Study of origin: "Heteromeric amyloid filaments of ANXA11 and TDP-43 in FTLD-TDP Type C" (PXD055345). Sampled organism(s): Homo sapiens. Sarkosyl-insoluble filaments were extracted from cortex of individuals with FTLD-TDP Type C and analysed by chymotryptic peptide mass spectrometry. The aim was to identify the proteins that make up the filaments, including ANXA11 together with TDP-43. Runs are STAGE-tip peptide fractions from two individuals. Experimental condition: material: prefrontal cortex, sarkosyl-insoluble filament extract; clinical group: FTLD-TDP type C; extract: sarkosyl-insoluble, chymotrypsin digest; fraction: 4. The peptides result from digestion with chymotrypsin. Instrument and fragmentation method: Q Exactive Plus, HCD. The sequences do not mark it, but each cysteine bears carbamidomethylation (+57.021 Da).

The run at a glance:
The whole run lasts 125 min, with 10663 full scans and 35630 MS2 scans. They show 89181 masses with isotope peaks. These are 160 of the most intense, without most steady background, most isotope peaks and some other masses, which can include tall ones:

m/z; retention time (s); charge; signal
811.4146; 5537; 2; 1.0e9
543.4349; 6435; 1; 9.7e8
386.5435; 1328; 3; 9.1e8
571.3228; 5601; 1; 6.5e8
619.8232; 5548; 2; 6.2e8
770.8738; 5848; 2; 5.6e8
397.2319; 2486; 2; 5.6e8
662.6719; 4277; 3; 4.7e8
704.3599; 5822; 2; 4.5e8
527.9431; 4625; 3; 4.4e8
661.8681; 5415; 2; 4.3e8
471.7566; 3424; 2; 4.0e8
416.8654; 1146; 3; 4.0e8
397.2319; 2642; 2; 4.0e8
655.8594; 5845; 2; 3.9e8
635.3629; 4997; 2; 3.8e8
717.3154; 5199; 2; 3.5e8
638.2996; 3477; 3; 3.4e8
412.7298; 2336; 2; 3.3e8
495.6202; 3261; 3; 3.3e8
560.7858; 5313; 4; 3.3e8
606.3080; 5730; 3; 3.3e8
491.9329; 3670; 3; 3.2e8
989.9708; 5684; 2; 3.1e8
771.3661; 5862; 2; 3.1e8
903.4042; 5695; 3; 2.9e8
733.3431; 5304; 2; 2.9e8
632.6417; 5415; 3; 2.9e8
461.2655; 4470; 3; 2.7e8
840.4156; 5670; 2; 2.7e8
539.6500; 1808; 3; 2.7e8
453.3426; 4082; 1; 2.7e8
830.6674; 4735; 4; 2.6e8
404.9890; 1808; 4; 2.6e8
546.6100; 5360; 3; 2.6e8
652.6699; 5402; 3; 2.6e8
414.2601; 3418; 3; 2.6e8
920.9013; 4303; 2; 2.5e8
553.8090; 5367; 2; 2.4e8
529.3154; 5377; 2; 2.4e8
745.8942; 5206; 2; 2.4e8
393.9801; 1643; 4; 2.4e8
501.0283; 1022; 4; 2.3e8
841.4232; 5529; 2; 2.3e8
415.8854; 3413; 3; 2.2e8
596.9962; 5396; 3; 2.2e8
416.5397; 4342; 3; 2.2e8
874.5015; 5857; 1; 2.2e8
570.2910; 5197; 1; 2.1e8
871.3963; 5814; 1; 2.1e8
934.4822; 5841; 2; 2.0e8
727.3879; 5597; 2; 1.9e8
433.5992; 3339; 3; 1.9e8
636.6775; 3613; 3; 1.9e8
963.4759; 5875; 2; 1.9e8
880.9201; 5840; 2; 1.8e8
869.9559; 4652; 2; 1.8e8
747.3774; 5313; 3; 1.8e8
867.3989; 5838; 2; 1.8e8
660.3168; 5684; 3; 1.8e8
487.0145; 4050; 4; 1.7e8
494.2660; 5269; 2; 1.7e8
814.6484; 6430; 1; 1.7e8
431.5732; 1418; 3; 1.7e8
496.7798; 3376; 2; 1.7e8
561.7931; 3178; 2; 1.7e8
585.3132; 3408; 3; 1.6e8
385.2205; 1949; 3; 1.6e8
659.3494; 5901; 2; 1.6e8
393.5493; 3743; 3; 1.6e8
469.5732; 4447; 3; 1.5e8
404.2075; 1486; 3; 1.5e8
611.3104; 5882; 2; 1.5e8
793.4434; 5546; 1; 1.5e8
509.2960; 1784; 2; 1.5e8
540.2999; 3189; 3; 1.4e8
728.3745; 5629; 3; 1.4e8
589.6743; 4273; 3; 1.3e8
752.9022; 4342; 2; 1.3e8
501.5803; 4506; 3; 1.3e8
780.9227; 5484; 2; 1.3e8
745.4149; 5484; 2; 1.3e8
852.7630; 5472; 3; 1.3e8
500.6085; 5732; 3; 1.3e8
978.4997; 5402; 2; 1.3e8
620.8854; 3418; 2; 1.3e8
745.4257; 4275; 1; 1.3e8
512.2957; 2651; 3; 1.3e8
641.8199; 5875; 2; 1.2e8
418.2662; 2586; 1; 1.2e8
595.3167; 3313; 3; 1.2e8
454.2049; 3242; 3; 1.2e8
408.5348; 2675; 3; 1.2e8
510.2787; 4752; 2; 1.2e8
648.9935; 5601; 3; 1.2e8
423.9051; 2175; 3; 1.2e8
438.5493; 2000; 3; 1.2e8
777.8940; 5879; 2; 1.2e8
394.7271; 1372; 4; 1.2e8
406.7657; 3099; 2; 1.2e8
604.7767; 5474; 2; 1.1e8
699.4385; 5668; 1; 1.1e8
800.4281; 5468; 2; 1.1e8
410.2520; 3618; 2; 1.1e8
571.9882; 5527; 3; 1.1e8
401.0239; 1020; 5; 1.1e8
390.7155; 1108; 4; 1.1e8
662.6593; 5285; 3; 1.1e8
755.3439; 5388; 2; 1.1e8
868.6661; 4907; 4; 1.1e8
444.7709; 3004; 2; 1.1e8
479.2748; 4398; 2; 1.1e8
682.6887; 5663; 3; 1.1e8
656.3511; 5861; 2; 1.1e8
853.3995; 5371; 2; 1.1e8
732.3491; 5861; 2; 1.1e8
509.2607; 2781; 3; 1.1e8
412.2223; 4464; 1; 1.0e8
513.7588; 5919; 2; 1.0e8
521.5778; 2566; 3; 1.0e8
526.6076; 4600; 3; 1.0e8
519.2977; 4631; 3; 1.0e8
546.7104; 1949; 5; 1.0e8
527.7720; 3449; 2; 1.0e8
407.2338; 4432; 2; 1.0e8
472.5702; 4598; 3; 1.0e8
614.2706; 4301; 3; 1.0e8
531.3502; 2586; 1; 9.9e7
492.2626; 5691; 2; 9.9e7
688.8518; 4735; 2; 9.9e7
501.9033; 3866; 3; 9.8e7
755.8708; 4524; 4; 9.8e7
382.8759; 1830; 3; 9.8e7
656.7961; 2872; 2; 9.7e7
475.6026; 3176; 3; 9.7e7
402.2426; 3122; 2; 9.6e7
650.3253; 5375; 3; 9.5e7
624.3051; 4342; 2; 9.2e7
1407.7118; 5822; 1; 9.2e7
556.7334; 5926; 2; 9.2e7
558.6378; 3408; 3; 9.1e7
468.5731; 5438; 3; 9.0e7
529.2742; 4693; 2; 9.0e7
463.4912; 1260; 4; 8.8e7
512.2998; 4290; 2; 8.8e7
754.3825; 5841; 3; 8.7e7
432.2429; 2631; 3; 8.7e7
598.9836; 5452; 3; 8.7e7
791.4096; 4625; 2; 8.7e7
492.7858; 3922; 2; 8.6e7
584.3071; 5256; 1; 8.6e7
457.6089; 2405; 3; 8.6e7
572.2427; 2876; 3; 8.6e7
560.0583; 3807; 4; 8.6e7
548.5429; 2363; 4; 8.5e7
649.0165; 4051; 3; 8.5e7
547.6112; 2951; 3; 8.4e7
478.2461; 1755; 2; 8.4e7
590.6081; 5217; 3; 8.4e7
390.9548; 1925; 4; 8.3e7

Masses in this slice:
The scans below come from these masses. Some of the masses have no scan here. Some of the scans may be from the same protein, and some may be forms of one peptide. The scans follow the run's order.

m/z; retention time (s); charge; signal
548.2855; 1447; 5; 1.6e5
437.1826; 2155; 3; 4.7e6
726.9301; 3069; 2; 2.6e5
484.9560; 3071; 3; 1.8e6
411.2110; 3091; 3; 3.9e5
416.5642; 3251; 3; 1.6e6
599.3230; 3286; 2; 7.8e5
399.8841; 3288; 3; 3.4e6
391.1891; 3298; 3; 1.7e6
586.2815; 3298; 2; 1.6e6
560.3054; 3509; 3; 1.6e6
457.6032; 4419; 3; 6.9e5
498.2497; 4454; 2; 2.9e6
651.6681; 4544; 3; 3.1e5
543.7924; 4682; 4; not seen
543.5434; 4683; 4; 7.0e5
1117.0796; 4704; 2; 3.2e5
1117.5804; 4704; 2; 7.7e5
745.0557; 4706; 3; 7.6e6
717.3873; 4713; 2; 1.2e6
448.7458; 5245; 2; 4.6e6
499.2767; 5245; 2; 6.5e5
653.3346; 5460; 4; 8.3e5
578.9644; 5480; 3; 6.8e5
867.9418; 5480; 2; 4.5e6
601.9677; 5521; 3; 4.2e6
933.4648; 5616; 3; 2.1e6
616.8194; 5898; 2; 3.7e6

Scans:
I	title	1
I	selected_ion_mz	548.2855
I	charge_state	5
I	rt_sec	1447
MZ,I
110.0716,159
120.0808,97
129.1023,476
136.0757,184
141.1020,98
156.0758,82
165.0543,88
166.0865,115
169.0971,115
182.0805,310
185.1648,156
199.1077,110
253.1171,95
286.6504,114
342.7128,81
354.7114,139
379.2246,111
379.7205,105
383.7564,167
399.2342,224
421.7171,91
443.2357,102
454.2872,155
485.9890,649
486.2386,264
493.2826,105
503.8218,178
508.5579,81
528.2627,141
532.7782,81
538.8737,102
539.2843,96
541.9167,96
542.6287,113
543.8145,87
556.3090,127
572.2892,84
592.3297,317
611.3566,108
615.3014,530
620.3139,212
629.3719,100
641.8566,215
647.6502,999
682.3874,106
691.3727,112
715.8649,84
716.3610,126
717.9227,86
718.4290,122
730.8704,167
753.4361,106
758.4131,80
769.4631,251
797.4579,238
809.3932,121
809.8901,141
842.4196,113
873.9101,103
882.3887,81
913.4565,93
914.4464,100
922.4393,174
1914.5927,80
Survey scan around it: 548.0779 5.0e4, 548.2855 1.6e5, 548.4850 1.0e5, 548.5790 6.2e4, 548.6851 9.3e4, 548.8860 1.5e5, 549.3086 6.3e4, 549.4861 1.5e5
First choice: KRVASSPAPPEGPSHPREPSTPHRY - fairly confident, 90%
Source protein: Citron Rho-interacting kinase (CIT, O14578)
Peak labels: y17+++ 647.65, y16+++ 615.30, y1 182.08, a8 769.46, b8 797.46, b8++ 399.23, y10++ 620.31, Y immonium 136.08, y16++ 922.44, H immonium 110.07, y14++ M+1 809.89, b7-H2O++ 354.71, y14++ 809.39, y4++ 286.65, b6-H2O 611.36, y15++ 873.91, b6 629.37, y4 572.29

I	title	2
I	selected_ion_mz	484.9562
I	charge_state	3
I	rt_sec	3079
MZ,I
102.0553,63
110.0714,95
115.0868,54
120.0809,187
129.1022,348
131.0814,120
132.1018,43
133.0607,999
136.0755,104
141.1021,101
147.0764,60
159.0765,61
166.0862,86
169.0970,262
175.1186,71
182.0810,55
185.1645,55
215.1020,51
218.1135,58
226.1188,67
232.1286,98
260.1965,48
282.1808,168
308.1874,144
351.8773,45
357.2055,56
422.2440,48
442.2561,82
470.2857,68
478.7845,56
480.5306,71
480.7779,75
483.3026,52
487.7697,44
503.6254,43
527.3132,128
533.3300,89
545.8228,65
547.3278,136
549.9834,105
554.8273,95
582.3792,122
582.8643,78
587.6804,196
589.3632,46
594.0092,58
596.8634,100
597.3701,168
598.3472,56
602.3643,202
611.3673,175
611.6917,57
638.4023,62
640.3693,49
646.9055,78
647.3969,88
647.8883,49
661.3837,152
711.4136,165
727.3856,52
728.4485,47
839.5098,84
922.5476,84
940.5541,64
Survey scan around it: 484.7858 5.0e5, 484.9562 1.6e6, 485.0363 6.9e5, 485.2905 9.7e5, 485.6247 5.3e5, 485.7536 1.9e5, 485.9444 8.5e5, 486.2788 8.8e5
First choice: VRNLVEKTPALVN - confident, 99%
Source protein: ATP synthase F(0) complex subunit g, mitochondrial (ATP5MG, O75964) (or a close relative)
Peak labels: y1 133.06, b11-H2O++ 602.36, b2-NH3++ 120.08, b11++ 611.37, internal PAL 282.18, b6 711.41, y2 232.13, b10++ 554.83, b7 839.51, b8-H2O 922.55, b10-H2O++ 545.82, b8 940.55, E immonium 102.06, b4 483.30, y2-NH3 215.10

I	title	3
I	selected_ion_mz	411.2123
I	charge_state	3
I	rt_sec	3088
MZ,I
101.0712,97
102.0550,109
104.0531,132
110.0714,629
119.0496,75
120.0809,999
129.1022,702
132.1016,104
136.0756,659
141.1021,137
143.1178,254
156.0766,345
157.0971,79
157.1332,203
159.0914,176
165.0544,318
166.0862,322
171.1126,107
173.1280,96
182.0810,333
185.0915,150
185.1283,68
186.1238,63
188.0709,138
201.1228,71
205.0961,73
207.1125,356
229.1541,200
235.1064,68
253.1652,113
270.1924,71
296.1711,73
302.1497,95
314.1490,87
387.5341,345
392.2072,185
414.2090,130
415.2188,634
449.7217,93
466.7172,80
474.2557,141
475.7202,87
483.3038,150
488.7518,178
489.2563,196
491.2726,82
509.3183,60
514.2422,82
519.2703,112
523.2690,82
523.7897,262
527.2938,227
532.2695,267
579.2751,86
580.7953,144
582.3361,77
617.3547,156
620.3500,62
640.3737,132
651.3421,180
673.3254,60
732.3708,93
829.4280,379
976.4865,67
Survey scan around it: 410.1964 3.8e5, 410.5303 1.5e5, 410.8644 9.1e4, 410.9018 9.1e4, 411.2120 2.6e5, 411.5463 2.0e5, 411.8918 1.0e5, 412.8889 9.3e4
First choice: APSFPDKQRW - confident, 99%
Source protein: Citron Rho-interacting kinase (CIT, O14578)
Peak labels: F immonium 120.08, y6++ 415.22, y6 829.43, y9+++ 387.53, y8++ 532.27, y3 489.26, y7++ 488.75, W immonium 159.09, y4 617.35, y9++ 580.80, a2 141.10, Q immonium 101.07, y5 732.37, y8-H2O++ 523.27, y1 205.10, y7 976.49

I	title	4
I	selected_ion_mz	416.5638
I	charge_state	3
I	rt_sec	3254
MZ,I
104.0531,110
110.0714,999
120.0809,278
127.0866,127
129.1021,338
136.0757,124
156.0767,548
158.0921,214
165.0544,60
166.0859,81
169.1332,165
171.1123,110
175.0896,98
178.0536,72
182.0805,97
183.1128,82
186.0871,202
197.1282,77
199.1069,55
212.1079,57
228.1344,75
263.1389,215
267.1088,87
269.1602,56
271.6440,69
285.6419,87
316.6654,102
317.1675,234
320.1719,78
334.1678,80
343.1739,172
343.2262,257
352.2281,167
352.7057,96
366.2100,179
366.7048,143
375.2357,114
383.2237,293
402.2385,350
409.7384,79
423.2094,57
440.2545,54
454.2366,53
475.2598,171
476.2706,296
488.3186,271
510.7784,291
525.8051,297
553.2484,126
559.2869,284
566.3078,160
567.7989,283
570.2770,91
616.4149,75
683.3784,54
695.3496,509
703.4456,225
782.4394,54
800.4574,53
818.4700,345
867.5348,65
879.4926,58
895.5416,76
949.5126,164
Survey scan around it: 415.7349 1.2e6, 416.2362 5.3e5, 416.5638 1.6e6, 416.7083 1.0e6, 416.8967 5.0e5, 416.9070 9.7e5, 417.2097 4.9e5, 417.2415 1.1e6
First choice: INAMDSKIRSL - confident, 99%
Source protein: Citron Rho-interacting kinase (CIT, O14578)
Peak labels: y7 818.47, y9++ 510.78, y10-NH3++ 559.29, y10++ 567.80, y4 488.32, y6 703.45, y8++ 475.26, y6++ 352.23, y8 949.51, y3 375.24, M immonium 104.05, y7++ 409.74, b2 228.13, y5 616.41, y7-H2O 800.46

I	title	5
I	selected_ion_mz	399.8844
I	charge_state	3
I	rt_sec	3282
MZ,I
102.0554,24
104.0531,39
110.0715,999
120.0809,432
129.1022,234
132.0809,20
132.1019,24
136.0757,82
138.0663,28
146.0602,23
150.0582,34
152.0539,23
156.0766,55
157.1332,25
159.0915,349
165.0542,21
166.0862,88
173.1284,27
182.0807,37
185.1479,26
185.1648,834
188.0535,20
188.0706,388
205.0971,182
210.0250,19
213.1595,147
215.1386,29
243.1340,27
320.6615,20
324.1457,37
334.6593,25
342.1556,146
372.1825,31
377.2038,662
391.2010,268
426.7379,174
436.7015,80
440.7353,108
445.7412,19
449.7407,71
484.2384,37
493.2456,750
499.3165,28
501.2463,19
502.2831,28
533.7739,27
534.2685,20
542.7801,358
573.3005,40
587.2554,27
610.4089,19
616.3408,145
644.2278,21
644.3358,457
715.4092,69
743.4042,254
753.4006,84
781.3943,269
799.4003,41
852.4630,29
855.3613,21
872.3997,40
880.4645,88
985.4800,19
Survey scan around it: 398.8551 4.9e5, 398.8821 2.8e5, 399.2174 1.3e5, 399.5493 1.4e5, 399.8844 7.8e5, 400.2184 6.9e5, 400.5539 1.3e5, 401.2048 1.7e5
First choice: LVLERSSAHW - confident, 99%
Source protein: NCK-interacting protein with SH3 domain (NCKIPSD, Q9NZQ3)
Peak labels: H immonium 110.07, a2 185.16, y8++ 493.25, y9++ 542.78, W immonium 159.09, y1 205.10, b2 213.16, y2 342.16, y7++ 436.70, y7 872.40, y2-H2O 324.15, y8-H2O++ 484.24, y6++ 372.18, internal LE-CO 215.14, internal LE 243.13, y5 587.26, y9-H2O++ 533.77, E immonium 102.06, y9-NH3++ 534.27, y8 985.48

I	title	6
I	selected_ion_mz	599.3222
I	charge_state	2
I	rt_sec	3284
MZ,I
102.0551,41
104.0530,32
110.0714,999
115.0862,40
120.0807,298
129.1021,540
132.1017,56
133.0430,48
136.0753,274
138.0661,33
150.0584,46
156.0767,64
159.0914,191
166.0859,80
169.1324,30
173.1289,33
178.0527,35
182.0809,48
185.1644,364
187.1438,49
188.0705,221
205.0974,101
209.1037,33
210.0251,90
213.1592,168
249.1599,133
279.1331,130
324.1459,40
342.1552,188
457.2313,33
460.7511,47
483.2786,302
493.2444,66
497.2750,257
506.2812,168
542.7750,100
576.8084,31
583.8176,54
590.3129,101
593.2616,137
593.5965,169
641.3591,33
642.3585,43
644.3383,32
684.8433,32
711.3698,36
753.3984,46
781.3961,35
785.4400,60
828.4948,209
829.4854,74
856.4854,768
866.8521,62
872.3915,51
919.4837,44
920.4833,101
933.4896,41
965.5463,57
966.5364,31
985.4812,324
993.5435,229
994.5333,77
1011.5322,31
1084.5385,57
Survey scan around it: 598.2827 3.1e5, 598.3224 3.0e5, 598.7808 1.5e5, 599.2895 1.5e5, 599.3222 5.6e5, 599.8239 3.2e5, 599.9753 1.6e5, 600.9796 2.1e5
The same neutral mass as scan 5, in a different charge state and at about the same time. The peaks in common include scan 5's b2, y1, y2, y7, y8, y8++ and y9++.
First choice: LVLERSSAHW - confident, 99%
Source protein: NCK-interacting protein with SH3 domain (NCKIPSD, Q9NZQ3)
Peak labels: H immonium 110.07, b8 856.49, a2 185.16, y8 985.48, b9++ 497.28, b9 993.54, a8 828.49, W immonium 159.09, y2 342.16, b2 213.16, prec-H2O++ 590.31, y1 205.10, y9++ 542.78, y8++ 493.24, a9 965.55, y7 872.39, E immonium 102.06, y2-H2O 324.15, internal AH 209.10

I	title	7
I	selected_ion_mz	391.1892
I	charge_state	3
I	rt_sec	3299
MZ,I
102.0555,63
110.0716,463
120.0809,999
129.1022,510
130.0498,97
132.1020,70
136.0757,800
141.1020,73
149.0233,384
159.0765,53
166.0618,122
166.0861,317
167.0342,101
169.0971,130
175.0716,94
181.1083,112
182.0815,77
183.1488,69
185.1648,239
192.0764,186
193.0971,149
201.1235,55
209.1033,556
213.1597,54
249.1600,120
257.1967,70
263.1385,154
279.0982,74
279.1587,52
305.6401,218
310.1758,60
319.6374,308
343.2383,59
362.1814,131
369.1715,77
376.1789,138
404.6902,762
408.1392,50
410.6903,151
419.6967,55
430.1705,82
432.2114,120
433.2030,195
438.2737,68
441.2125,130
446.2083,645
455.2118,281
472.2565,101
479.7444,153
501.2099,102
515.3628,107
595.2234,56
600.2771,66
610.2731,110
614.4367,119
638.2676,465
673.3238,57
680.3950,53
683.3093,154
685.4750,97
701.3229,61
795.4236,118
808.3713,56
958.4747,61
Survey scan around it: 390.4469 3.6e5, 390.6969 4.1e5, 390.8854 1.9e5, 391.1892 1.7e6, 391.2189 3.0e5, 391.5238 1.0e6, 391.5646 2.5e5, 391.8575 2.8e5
First choice: AHYEHLGTPF - confident, 99%
Source protein: NCK-interacting protein with SH3 domain (NCKIPSD, Q9NZQ3)
Peak labels: F immonium 120.08, Y immonium 136.08, b7++ 404.69, b8-H2O++ 446.21, b2 209.10, b5 638.27, H immonium 110.07, y1 166.09, b5++ 319.64, b8++ 455.21, y2 263.14, b6++ 376.18, a2 181.11, a5 610.27, b4 501.21, internal HYE 430.17, E immonium 102.06, b7 808.37, internal GT 159.08

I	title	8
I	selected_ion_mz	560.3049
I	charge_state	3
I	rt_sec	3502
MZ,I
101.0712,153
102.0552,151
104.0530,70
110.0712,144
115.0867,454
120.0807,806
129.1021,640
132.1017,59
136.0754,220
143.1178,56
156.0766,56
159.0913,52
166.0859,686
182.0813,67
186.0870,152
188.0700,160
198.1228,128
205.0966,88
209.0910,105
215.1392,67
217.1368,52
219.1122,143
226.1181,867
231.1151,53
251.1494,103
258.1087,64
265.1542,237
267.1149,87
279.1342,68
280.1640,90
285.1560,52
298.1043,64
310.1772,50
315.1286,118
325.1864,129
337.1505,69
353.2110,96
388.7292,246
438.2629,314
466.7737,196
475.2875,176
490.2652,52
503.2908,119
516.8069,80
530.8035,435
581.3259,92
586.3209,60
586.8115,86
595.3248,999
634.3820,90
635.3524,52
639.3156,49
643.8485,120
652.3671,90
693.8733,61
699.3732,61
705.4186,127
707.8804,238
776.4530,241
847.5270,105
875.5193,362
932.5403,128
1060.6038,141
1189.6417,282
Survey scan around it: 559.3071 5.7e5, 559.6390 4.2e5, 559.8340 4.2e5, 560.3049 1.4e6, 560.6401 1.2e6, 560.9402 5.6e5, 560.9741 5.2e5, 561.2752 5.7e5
First choice: LHRQVAAVGQEPQVF - confident, 99%
Source protein: Antigen peptide transporter 1 (TAP1, Q03518)
Peak labels: b11++ 595.32, internal PQ 226.12, F immonium 120.08, y1 166.09, b10++ 530.80, b8 875.52, b8++ 438.26, b11 1189.64, b7++ 388.73, b7 776.45, b13++ 707.88, y2 265.15, b9++ 466.77, Q immonium 101.07, internal GQ 186.09, E immonium 102.06, H immonium 110.07, b10 1060.60, internal PQV 325.19, internal PQ-CO 198.12, b9 932.54, b6 705.42, b12++ 643.85, internal GQE 315.13, a8 847.53, b2 251.15, b6++ 353.21, b5 634.38, b11-NH3++ 586.81, internal QE 258.11, b13-NH3++ 699.37, b11-H2O++ 586.32, internal VGQ 285.16, y4 490.27

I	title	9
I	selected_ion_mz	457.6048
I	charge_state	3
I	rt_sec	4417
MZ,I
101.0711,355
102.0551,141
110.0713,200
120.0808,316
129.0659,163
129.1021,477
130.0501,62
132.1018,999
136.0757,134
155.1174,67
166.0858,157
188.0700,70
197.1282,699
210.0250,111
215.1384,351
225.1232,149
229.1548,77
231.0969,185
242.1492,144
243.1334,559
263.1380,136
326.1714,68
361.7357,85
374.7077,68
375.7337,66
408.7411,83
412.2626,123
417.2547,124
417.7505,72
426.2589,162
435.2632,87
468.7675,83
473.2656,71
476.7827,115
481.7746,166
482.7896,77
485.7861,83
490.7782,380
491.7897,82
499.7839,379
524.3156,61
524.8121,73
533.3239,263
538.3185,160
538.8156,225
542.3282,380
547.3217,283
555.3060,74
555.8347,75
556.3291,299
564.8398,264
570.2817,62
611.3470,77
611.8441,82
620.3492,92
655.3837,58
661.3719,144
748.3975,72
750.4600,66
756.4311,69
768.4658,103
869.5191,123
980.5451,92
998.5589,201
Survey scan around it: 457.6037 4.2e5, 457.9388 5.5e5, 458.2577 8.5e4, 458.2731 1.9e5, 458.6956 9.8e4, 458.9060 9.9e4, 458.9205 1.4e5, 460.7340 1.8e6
First choice: ELKRQLTELQL - confident, 99%
Source protein: Citron Rho-interacting kinase (CIT, O14578)
Peak labels: y1 132.10, b2 243.13, b8-H2O++ 490.78, b8++ 499.78, Q immonium 101.07, a2 215.14, b9++ 556.33, b9-H2O++ 547.32, y9++ 564.84, b8 998.56, internal TE 231.10, b7-H2O++ 426.26, b2-H2O 225.12, y2-H2O 242.15, a1 102.06, b7 869.52, b6 768.47, b10++ 620.35, b8-H2O 980.55, b7++ 435.26, y8-H2O++ 491.79, b10-NH3++ 611.84, b10-H2O++ 611.35, y9-H2O++ 555.83, b6-H2O 750.46, b6-H2O++ 375.73, b5 655.38

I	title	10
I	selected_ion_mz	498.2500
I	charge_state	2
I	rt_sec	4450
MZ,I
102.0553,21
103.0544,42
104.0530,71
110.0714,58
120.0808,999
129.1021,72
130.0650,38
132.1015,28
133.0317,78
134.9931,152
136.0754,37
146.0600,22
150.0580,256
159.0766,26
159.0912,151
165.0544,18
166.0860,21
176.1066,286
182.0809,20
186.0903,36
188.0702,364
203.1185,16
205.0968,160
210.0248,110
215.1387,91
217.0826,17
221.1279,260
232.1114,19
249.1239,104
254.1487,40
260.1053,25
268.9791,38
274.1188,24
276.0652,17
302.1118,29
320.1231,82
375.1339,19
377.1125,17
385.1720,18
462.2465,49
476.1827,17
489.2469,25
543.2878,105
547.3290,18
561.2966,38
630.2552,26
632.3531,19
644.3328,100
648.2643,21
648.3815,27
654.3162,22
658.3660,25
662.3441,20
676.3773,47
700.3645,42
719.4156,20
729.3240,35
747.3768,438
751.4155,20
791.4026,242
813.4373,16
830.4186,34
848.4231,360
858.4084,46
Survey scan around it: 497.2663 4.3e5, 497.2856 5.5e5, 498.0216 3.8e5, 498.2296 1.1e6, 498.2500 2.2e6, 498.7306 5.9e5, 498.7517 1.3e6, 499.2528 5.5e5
First choice: FTGRLTDW - confident, 99%
Source protein: Antigen peptide transporter 1 (TAP1, Q03518)
Peak labels: F immonium 120.08, y6 747.38, y7 848.42, a2 221.13, b7 791.40, y1 205.10, W immonium 159.09, b2 249.12, internal LT 215.14, y2 320.12, b4 462.25, b6 676.38, y7-H2O 830.42, y2-H2O 302.11, a6 648.38, internal TG 159.08, prec-H2O++ 489.25, b6-H2O 658.37, internal TD 217.08

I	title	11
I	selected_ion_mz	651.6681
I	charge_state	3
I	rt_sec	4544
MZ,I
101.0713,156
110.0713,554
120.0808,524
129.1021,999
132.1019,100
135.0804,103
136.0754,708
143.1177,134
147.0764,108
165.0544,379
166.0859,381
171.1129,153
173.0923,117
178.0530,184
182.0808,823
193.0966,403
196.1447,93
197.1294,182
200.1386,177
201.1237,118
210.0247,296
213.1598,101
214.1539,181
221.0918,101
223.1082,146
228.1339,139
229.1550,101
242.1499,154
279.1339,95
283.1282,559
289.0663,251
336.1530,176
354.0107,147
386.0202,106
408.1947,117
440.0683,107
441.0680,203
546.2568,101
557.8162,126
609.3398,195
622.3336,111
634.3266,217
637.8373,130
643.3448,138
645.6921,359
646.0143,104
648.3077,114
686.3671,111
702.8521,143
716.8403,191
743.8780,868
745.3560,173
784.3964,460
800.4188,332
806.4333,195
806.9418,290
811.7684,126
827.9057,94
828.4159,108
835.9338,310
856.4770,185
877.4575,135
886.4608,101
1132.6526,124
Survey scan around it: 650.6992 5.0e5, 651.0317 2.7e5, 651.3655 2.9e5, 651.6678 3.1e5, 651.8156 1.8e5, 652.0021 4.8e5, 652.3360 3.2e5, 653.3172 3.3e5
First choice: KASETQRSLLEQDLATY - confident, 99%
Source protein: Citron Rho-interacting kinase (CIT, O14578)
Peak labels: b13++ 743.88, y1 182.08, Y immonium 136.08, y2 283.13, b7-NH3 784.40, b14++ 800.42, b15++ 835.93, b2 200.14, y3-H2O 336.15, Q immonium 101.07, b16-H2O++ 877.46, b10++ 557.82, b12++ 686.37, b11++ 622.33, b16++ 886.46

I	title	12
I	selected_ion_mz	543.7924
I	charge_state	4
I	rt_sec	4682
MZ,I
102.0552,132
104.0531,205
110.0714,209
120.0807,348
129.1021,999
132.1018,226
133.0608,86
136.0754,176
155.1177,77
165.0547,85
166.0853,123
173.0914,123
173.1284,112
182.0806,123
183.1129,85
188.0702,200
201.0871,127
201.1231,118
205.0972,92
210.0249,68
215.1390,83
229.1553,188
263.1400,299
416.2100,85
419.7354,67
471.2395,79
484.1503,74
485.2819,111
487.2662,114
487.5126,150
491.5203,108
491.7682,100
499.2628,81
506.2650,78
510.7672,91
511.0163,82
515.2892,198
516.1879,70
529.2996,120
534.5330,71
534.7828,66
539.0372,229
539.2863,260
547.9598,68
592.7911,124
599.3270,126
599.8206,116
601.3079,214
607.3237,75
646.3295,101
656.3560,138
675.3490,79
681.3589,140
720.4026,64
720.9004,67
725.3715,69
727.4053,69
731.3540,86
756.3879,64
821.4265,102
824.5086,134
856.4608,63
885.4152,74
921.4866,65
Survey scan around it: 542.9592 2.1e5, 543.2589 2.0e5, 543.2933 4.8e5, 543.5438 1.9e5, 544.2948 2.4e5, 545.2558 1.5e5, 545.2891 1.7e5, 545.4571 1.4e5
First choice: KAESLSDKLNDLEKKHAML with an M+2 precursor - confident, 99%
Source protein: Citron Rho-interacting kinase (CIT, O14578)
Peak labels: y2 263.14, prec-NH3++++ M+1 539.29, prec-NH3++++ 539.04, y1 132.10, b11++ 601.31, H immonium 110.07, M immonium 104.05, y18+++ 681.36, y11++ 656.36, E immonium 102.06, y5 599.33, b11-NH3++ 592.79, b5 529.30, y10++ 599.82, y8++ 485.28, y14++ 821.43, b7 731.35, b4 416.21, b2-NH3 183.11, y4 471.24, y14+++ 547.96, y12++ M+1 720.90, y7-H2O++ 419.74, b10-H2O++ 534.78, y16++ 921.49, y12++ 720.40, y7 856.46

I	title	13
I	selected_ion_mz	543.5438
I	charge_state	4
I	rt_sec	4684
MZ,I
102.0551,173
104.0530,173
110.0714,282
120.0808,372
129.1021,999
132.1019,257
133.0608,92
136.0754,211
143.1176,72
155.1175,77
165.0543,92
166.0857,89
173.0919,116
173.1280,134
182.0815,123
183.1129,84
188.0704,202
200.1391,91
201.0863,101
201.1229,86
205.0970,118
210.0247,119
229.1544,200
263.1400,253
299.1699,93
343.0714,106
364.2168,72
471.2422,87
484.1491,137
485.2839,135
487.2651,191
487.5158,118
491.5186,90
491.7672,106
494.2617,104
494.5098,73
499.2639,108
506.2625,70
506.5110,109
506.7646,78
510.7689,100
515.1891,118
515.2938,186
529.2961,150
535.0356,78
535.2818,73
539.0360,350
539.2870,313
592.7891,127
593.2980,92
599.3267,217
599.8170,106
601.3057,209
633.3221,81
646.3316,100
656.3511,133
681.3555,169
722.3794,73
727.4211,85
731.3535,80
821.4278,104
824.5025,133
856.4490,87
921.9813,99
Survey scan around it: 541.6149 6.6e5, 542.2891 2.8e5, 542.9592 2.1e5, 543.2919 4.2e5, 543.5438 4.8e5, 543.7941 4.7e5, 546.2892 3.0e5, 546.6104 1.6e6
First choice: KAESLSDKLNDLEKKHAML with an M+1 precursor - confident, 99%
Source protein: Citron Rho-interacting kinase (CIT, O14578)
Peak labels: prec-NH3++++ 539.04, prec-NH3++++ M+1 539.29, H immonium 110.07, y1 132.10, y2 263.14, y5 599.33, b11++ 601.31, M immonium 104.05, E immonium 102.06, y18+++ 681.36, b5 529.30, y8++ 485.28, y11++ 656.35, b11-NH3++ 592.79, y10++ 599.82, y14++ 821.43, b2 200.14, y4 471.24, y6 727.42, b2-NH3 183.11, b7 731.35, b13++ 722.38, b10-NH3++ 535.28, y6++ 364.22

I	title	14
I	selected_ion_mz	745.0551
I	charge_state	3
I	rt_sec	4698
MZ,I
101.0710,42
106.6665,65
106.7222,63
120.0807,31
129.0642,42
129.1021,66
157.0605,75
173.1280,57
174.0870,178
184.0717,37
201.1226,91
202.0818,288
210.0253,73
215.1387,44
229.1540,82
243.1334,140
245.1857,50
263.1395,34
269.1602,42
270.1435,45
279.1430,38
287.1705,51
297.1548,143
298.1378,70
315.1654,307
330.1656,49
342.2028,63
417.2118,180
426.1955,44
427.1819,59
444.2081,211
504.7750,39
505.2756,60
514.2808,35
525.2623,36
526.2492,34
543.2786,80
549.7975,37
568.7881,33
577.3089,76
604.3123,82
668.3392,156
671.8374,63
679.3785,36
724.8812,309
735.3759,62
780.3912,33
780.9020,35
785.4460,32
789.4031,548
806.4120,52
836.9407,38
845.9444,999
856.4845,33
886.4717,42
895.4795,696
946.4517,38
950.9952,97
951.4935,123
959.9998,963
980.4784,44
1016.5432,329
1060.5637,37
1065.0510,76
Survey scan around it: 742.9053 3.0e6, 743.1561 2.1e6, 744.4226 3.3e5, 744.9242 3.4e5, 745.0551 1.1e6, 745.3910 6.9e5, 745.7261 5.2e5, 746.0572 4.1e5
First choice: NSLEVIEIQARSSAGTPARAY - confident, 99%
Source protein: Citron Rho-interacting kinase (CIT, O14578)
Peak labels: y16++ 845.94, y18++ 960.00, y17++ 895.48, y15++ 789.40, y19++ 1016.54, y14++ 724.88, b3 315.17, b2 202.08, b4 444.21, a2 174.09, y13++ 668.34, b3-H2O 297.15, internal LE 243.13, y18-NH3++ 951.49, y18-H2O++ 951.00, internal SL 201.12, y12++ 604.31, b5 543.28, y5 577.31, b3-NH3 298.14, internal LEV 342.20, y7 735.38, b4-NH3 427.18, internal SL-CO 173.13, y8 806.41, a3 287.17, internal SLE 330.17, internal TPA 270.14, b4-H2O 426.20, internal LE-CO 215.14, y10 980.48, y17-H2O++ 886.47, internal AG 129.06, Q immonium 101.07, y16-H2O++ 836.94, b2-H2O 184.07, b5-H2O 525.26, b5-NH3 526.25, y11++ 568.79, y15-H2O++ 780.39

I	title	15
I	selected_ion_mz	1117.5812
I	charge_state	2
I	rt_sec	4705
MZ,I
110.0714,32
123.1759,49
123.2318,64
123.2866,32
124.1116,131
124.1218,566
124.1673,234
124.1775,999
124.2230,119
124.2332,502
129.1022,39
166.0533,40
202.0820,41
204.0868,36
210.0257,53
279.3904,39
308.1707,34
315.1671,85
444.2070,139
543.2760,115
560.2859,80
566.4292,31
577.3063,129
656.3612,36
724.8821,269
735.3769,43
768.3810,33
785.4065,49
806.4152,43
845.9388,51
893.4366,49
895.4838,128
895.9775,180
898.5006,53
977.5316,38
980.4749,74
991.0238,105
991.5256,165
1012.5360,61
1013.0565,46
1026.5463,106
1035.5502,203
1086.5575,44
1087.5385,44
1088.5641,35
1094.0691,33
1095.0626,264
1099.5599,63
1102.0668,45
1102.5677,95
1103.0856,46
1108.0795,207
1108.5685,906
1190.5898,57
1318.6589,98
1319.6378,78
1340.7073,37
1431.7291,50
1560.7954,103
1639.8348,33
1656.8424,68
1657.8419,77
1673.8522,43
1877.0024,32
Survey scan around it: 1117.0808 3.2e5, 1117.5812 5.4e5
First choice: NSLEVIEIQARSSAGTPARAY with an M+1 precursor - confident, 99%
Source protein: Citron Rho-interacting kinase (CIT, O14578)
Peak labels: prec-NH3++ 1108.57, y14++ 724.88, prec-H2O++ 1108.08, y17++ M+1 895.98, b19++ M+1 991.53, b4 444.21, y5 577.31, y17++ 895.48, b5 543.28, b9 1026.55, b19++ 991.02, y15-NH3 1560.80, y13-NH3 1318.66, b3 315.17, y5-NH3 560.29, b16 M+1 1657.84, y10 980.47, b16 1656.84, y12-NH3 1190.59, y16++ 845.94, y14-NH3 1431.73, y9 893.44, b7 785.41, y16-NH3 1673.85, y7 735.38, y8 806.42, b2 202.08, b12 1340.71, b6 656.36, b7-NH3 768.38, b16-NH3 1639.83

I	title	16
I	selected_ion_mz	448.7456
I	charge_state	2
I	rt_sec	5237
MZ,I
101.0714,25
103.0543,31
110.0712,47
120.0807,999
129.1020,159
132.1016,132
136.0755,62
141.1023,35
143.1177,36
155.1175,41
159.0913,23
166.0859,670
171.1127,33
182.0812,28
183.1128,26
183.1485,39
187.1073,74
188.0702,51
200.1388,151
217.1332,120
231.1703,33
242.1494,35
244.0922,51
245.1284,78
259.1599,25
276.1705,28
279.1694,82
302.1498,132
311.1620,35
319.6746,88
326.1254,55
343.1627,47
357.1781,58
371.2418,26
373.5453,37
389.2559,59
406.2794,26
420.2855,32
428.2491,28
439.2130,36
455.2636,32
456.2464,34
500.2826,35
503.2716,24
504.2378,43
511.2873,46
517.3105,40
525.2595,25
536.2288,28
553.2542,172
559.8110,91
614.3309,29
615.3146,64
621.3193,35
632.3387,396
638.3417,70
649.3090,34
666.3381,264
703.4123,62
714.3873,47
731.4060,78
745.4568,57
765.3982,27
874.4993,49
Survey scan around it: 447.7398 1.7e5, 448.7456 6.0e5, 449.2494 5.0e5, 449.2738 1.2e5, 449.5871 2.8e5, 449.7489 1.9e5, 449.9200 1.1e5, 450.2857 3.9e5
First choice: KFLQDVF - fairly confident, 85%
Source protein: NCK-interacting protein with SH3 domain (NCKIPSD, Q9NZQ3)
Peak labels: F immonium 120.08, y1 166.09, b5 632.34, b6 731.41, b5-NH3 615.31, a6 703.41, b3 389.26, internal LQD 357.18, internal QD 244.09, internal QDV 343.16, b6-NH3 714.39, b4 517.31, y5 621.32, internal LQ 242.15, b4-NH3 500.28, internal LQDV 456.25, b5-H2O 614.33, b2 276.17, b3-H2O 371.24, Q immonium 101.07, b4++ 259.16

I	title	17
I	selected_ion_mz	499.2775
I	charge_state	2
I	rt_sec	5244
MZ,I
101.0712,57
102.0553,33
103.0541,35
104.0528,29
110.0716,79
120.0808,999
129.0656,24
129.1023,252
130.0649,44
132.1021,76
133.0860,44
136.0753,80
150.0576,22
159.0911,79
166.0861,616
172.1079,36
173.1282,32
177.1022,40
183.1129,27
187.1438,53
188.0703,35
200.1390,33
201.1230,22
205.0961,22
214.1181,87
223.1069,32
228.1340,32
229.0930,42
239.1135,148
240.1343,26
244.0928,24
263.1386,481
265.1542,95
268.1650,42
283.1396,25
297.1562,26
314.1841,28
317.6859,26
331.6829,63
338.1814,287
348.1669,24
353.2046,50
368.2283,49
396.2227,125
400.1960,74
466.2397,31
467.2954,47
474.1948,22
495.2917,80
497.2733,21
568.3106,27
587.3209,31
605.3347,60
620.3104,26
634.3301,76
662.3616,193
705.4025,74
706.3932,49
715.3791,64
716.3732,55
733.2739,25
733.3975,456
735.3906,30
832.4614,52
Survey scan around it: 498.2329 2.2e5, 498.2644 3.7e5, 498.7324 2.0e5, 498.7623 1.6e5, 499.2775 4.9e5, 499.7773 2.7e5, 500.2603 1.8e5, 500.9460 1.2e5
First choice: THVPGIGAVF - fairly confident, 95%
Source protein: Citron Rho-interacting kinase (CIT, O14578)
Peak labels: F immonium 120.08, y1 166.09, b8 733.40, b3 338.18, b7 662.36, b2 239.11, internal PGIGA 396.22, y2 265.15, internal PGIGAV 495.29, H immonium 110.07, a8 705.40, b7++ 331.68, b6 605.33, internal GA-CO 101.07, b9 832.46, internal PGI 268.17, internal GIG 228.13, internal GA 129.07

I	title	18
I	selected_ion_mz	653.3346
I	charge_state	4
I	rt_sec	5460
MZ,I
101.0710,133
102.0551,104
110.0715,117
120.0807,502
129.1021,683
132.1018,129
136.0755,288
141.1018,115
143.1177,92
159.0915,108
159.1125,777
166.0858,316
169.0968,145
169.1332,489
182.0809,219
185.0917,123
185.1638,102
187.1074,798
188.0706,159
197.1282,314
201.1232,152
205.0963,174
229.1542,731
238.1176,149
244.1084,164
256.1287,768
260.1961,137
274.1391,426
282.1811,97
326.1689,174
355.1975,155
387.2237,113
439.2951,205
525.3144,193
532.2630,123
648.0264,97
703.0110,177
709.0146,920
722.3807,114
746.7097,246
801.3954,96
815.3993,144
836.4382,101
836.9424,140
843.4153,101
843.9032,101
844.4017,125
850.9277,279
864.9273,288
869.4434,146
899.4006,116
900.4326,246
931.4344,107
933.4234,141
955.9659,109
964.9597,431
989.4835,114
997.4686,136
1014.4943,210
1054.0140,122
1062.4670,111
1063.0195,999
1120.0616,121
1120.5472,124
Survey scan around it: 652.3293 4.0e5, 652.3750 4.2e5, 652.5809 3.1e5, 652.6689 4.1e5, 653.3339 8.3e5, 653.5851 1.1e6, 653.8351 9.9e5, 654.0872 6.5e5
First choice: VSSVLPVELARDMQTDTQDHQKL - confident, 99%
Source protein: NCK-interacting protein with SH3 domain (NCKIPSD, Q9NZQ3)
Peak labels: y18++ 1063.02, y18+++ 709.01, b2 187.11, a2 159.11, b3-H2O 256.13, internal PV-CO 169.13, y16++ 964.96, b3 274.14, internal PV 197.13, y15++ 900.43, y19+++ 746.71, y17++ 1014.49, y4 525.31, internal PVE 326.17, b4-H2O 355.20, y7 869.44, b2-H2O 169.10, y2 260.20, Q immonium 101.07, y1 132.10, y14++ M+1 844.40, y18-H2O++ 1054.01, H immonium 110.07, internal SSVL 387.22, E immonium 102.06, y14++ 843.90

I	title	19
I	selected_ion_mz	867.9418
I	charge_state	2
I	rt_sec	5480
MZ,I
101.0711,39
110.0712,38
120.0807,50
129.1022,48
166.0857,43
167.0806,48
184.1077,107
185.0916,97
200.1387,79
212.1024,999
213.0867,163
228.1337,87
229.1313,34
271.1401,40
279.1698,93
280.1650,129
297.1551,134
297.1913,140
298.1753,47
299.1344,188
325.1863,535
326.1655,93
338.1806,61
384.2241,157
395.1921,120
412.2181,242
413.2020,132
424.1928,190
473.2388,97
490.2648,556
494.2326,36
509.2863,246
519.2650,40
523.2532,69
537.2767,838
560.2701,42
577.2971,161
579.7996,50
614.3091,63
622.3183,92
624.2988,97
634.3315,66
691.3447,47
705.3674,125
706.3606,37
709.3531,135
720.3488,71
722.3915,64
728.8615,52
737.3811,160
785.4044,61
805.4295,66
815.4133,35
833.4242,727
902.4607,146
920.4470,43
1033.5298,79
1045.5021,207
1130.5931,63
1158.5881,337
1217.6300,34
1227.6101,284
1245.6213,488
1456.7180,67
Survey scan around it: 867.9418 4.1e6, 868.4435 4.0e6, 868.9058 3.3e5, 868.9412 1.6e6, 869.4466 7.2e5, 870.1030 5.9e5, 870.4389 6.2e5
First choice: AQSHLPAQPDISPNIF - confident, 99%
Source protein: Citron Rho-interacting kinase (CIT, O14578)
Peak labels: internal PN 212.10, b5 537.28, b8 833.42, y4 490.26, internal PNI 325.19, b12 1245.62, b11 1158.59, b12-H2O 1227.61, internal ISPN 412.22, b10 1045.50, b4 424.19, internal SPN 299.13, internal PD 213.09, y5 577.30, y8 902.46, internal PAQ 297.16, internal PDIS 413.20, internal ISP-H2O 280.17, b7 705.37, internal PN-CO 184.11, internal SP 185.09, y4-NH3 473.24, internal PDISPN 624.30, y2 279.17, internal PAQPDI 622.32, internal NI 228.13, internal NI-CO 200.14, b14-NH3++ 720.35, b10++ 523.25, b14 1456.72, b6 634.33, a8 805.43, b12-H2O++ 614.31, a11 1130.59, b15++ 785.40, internal SHL 338.18, b14++ 728.86, b11++ 579.80, F immonium 120.08, internal SP-H2O 167.08, internal ISP 298.18, y1 166.09, y5-NH3 560.27, b5-H2O 519.27, Q immonium 101.07, H immonium 110.07, b8-H2O 815.41, a12 1217.63

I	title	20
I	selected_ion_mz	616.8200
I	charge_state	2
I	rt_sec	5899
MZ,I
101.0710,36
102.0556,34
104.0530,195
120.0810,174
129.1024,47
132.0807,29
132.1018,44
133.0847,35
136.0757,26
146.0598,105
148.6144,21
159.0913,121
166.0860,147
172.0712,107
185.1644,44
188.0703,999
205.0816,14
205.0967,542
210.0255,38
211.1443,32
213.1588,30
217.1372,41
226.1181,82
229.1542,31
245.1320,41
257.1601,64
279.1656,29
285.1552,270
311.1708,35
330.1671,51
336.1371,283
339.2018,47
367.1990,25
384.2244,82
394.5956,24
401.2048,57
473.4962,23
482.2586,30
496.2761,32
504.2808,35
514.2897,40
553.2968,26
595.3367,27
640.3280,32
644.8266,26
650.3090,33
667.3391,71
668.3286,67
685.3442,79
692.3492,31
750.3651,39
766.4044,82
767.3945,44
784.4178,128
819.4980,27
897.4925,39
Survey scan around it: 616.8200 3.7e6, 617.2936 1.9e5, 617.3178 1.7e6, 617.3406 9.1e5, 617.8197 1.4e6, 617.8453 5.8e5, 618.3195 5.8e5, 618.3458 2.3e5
First choice: NGLVATEVLMW - confident, 99%
Source protein: ATP synthase F(0) complex subunit g, mitochondrial (ATP5MG, O75964)
Peak labels: y1 205.10, y2 336.14, b3 285.16, M immonium 104.05, b8 784.42, W immonium 159.09, b2 172.07, b4 384.22, b8-H2O 766.40, b7 685.34, b7-H2O 667.34, b7-NH3 668.33, a3 257.16, internal VATE 401.20, internal TEV 330.17, internal LV-CO 185.16, b8-NH3 767.39, internal LM-CO 217.14, internal LM 245.13, E immonium 102.06, internal LV 213.16, b4-NH3 367.20

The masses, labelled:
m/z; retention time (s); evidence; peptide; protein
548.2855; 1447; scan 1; KRVASSPAPPEGPSHPREPSTPHRY; CIT
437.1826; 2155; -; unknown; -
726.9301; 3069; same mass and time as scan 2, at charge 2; VRNLVEKTPALVN; ATP5MG (or a close relative)
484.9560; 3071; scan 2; VRNLVEKTPALVN; ATP5MG (or a close relative)
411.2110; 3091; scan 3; APSFPDKQRW; CIT
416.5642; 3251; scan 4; INAMDSKIRSL; CIT
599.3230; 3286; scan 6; LVLERSSAHW; NCKIPSD
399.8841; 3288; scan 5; LVLERSSAHW; NCKIPSD
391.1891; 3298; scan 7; AHYEHLGTPF; NCKIPSD
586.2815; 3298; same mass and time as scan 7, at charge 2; AHYEHLGTPF; NCKIPSD
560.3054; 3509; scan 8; LHRQVAAVGQEPQVF; TAP1
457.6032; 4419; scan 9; ELKRQLTELQL; CIT
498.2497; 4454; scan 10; FTGRLTDW; TAP1
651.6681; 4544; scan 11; KASETQRSLLEQDLATY; CIT
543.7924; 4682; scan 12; KAESLSDKLNDLEKKHAML with an M+2 precursor; CIT
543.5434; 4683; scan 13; KAESLSDKLNDLEKKHAML with an M+1 precursor; CIT
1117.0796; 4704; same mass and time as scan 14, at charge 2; NSLEVIEIQARSSAGTPARAY; CIT
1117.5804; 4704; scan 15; NSLEVIEIQARSSAGTPARAY with an M+1 precursor; CIT
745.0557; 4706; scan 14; NSLEVIEIQARSSAGTPARAY; CIT
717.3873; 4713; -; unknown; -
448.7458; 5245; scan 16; KFLQDVF; NCKIPSD
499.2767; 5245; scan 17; THVPGIGAVF; CIT
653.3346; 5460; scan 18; VSSVLPVELARDMQTDTQDHQKL; NCKIPSD
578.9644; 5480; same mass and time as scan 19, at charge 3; AQSHLPAQPDISPNIF; CIT
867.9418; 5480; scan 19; AQSHLPAQPDISPNIF; CIT
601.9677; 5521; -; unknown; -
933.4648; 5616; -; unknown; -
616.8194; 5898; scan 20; NGLVATEVLMW; ATP5MG

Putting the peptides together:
- Scans 1, 3, 4, 9, 11, 12, 13, 14, 15, 17 and 19: 9 peptides of Citron Rho-interacting kinase (CIT, O14578). These scans cover residues 494-510, 767-777, 871-881, 1113-1131, 1545-1554, 1624-1633, 1667-1682, 1845-1865 and 1935-1959 of its 2027 residues.
- Scans 2 and 20: 2 peptides of ATP synthase F(0) complex subunit g, mitochondrial (ATP5MG, O75964). These scans cover residues 5-17 and 76-86 of its 103 residues. 1 of the peptides could also come from a close relative.
- Scans 5, 6, 7, 16 and 18: 4 peptides of NCK-interacting protein with SH3 domain (NCKIPSD, Q9NZQ3). These scans cover residues 25-34, 479-501, 521-530 and 616-622 of its 722 residues.
- Scans 8 and 10: 2 peptides of Antigen peptide transporter 1 (TAP1, Q03518). These scans cover residues 207-214 and 577-591 of its 748 residues.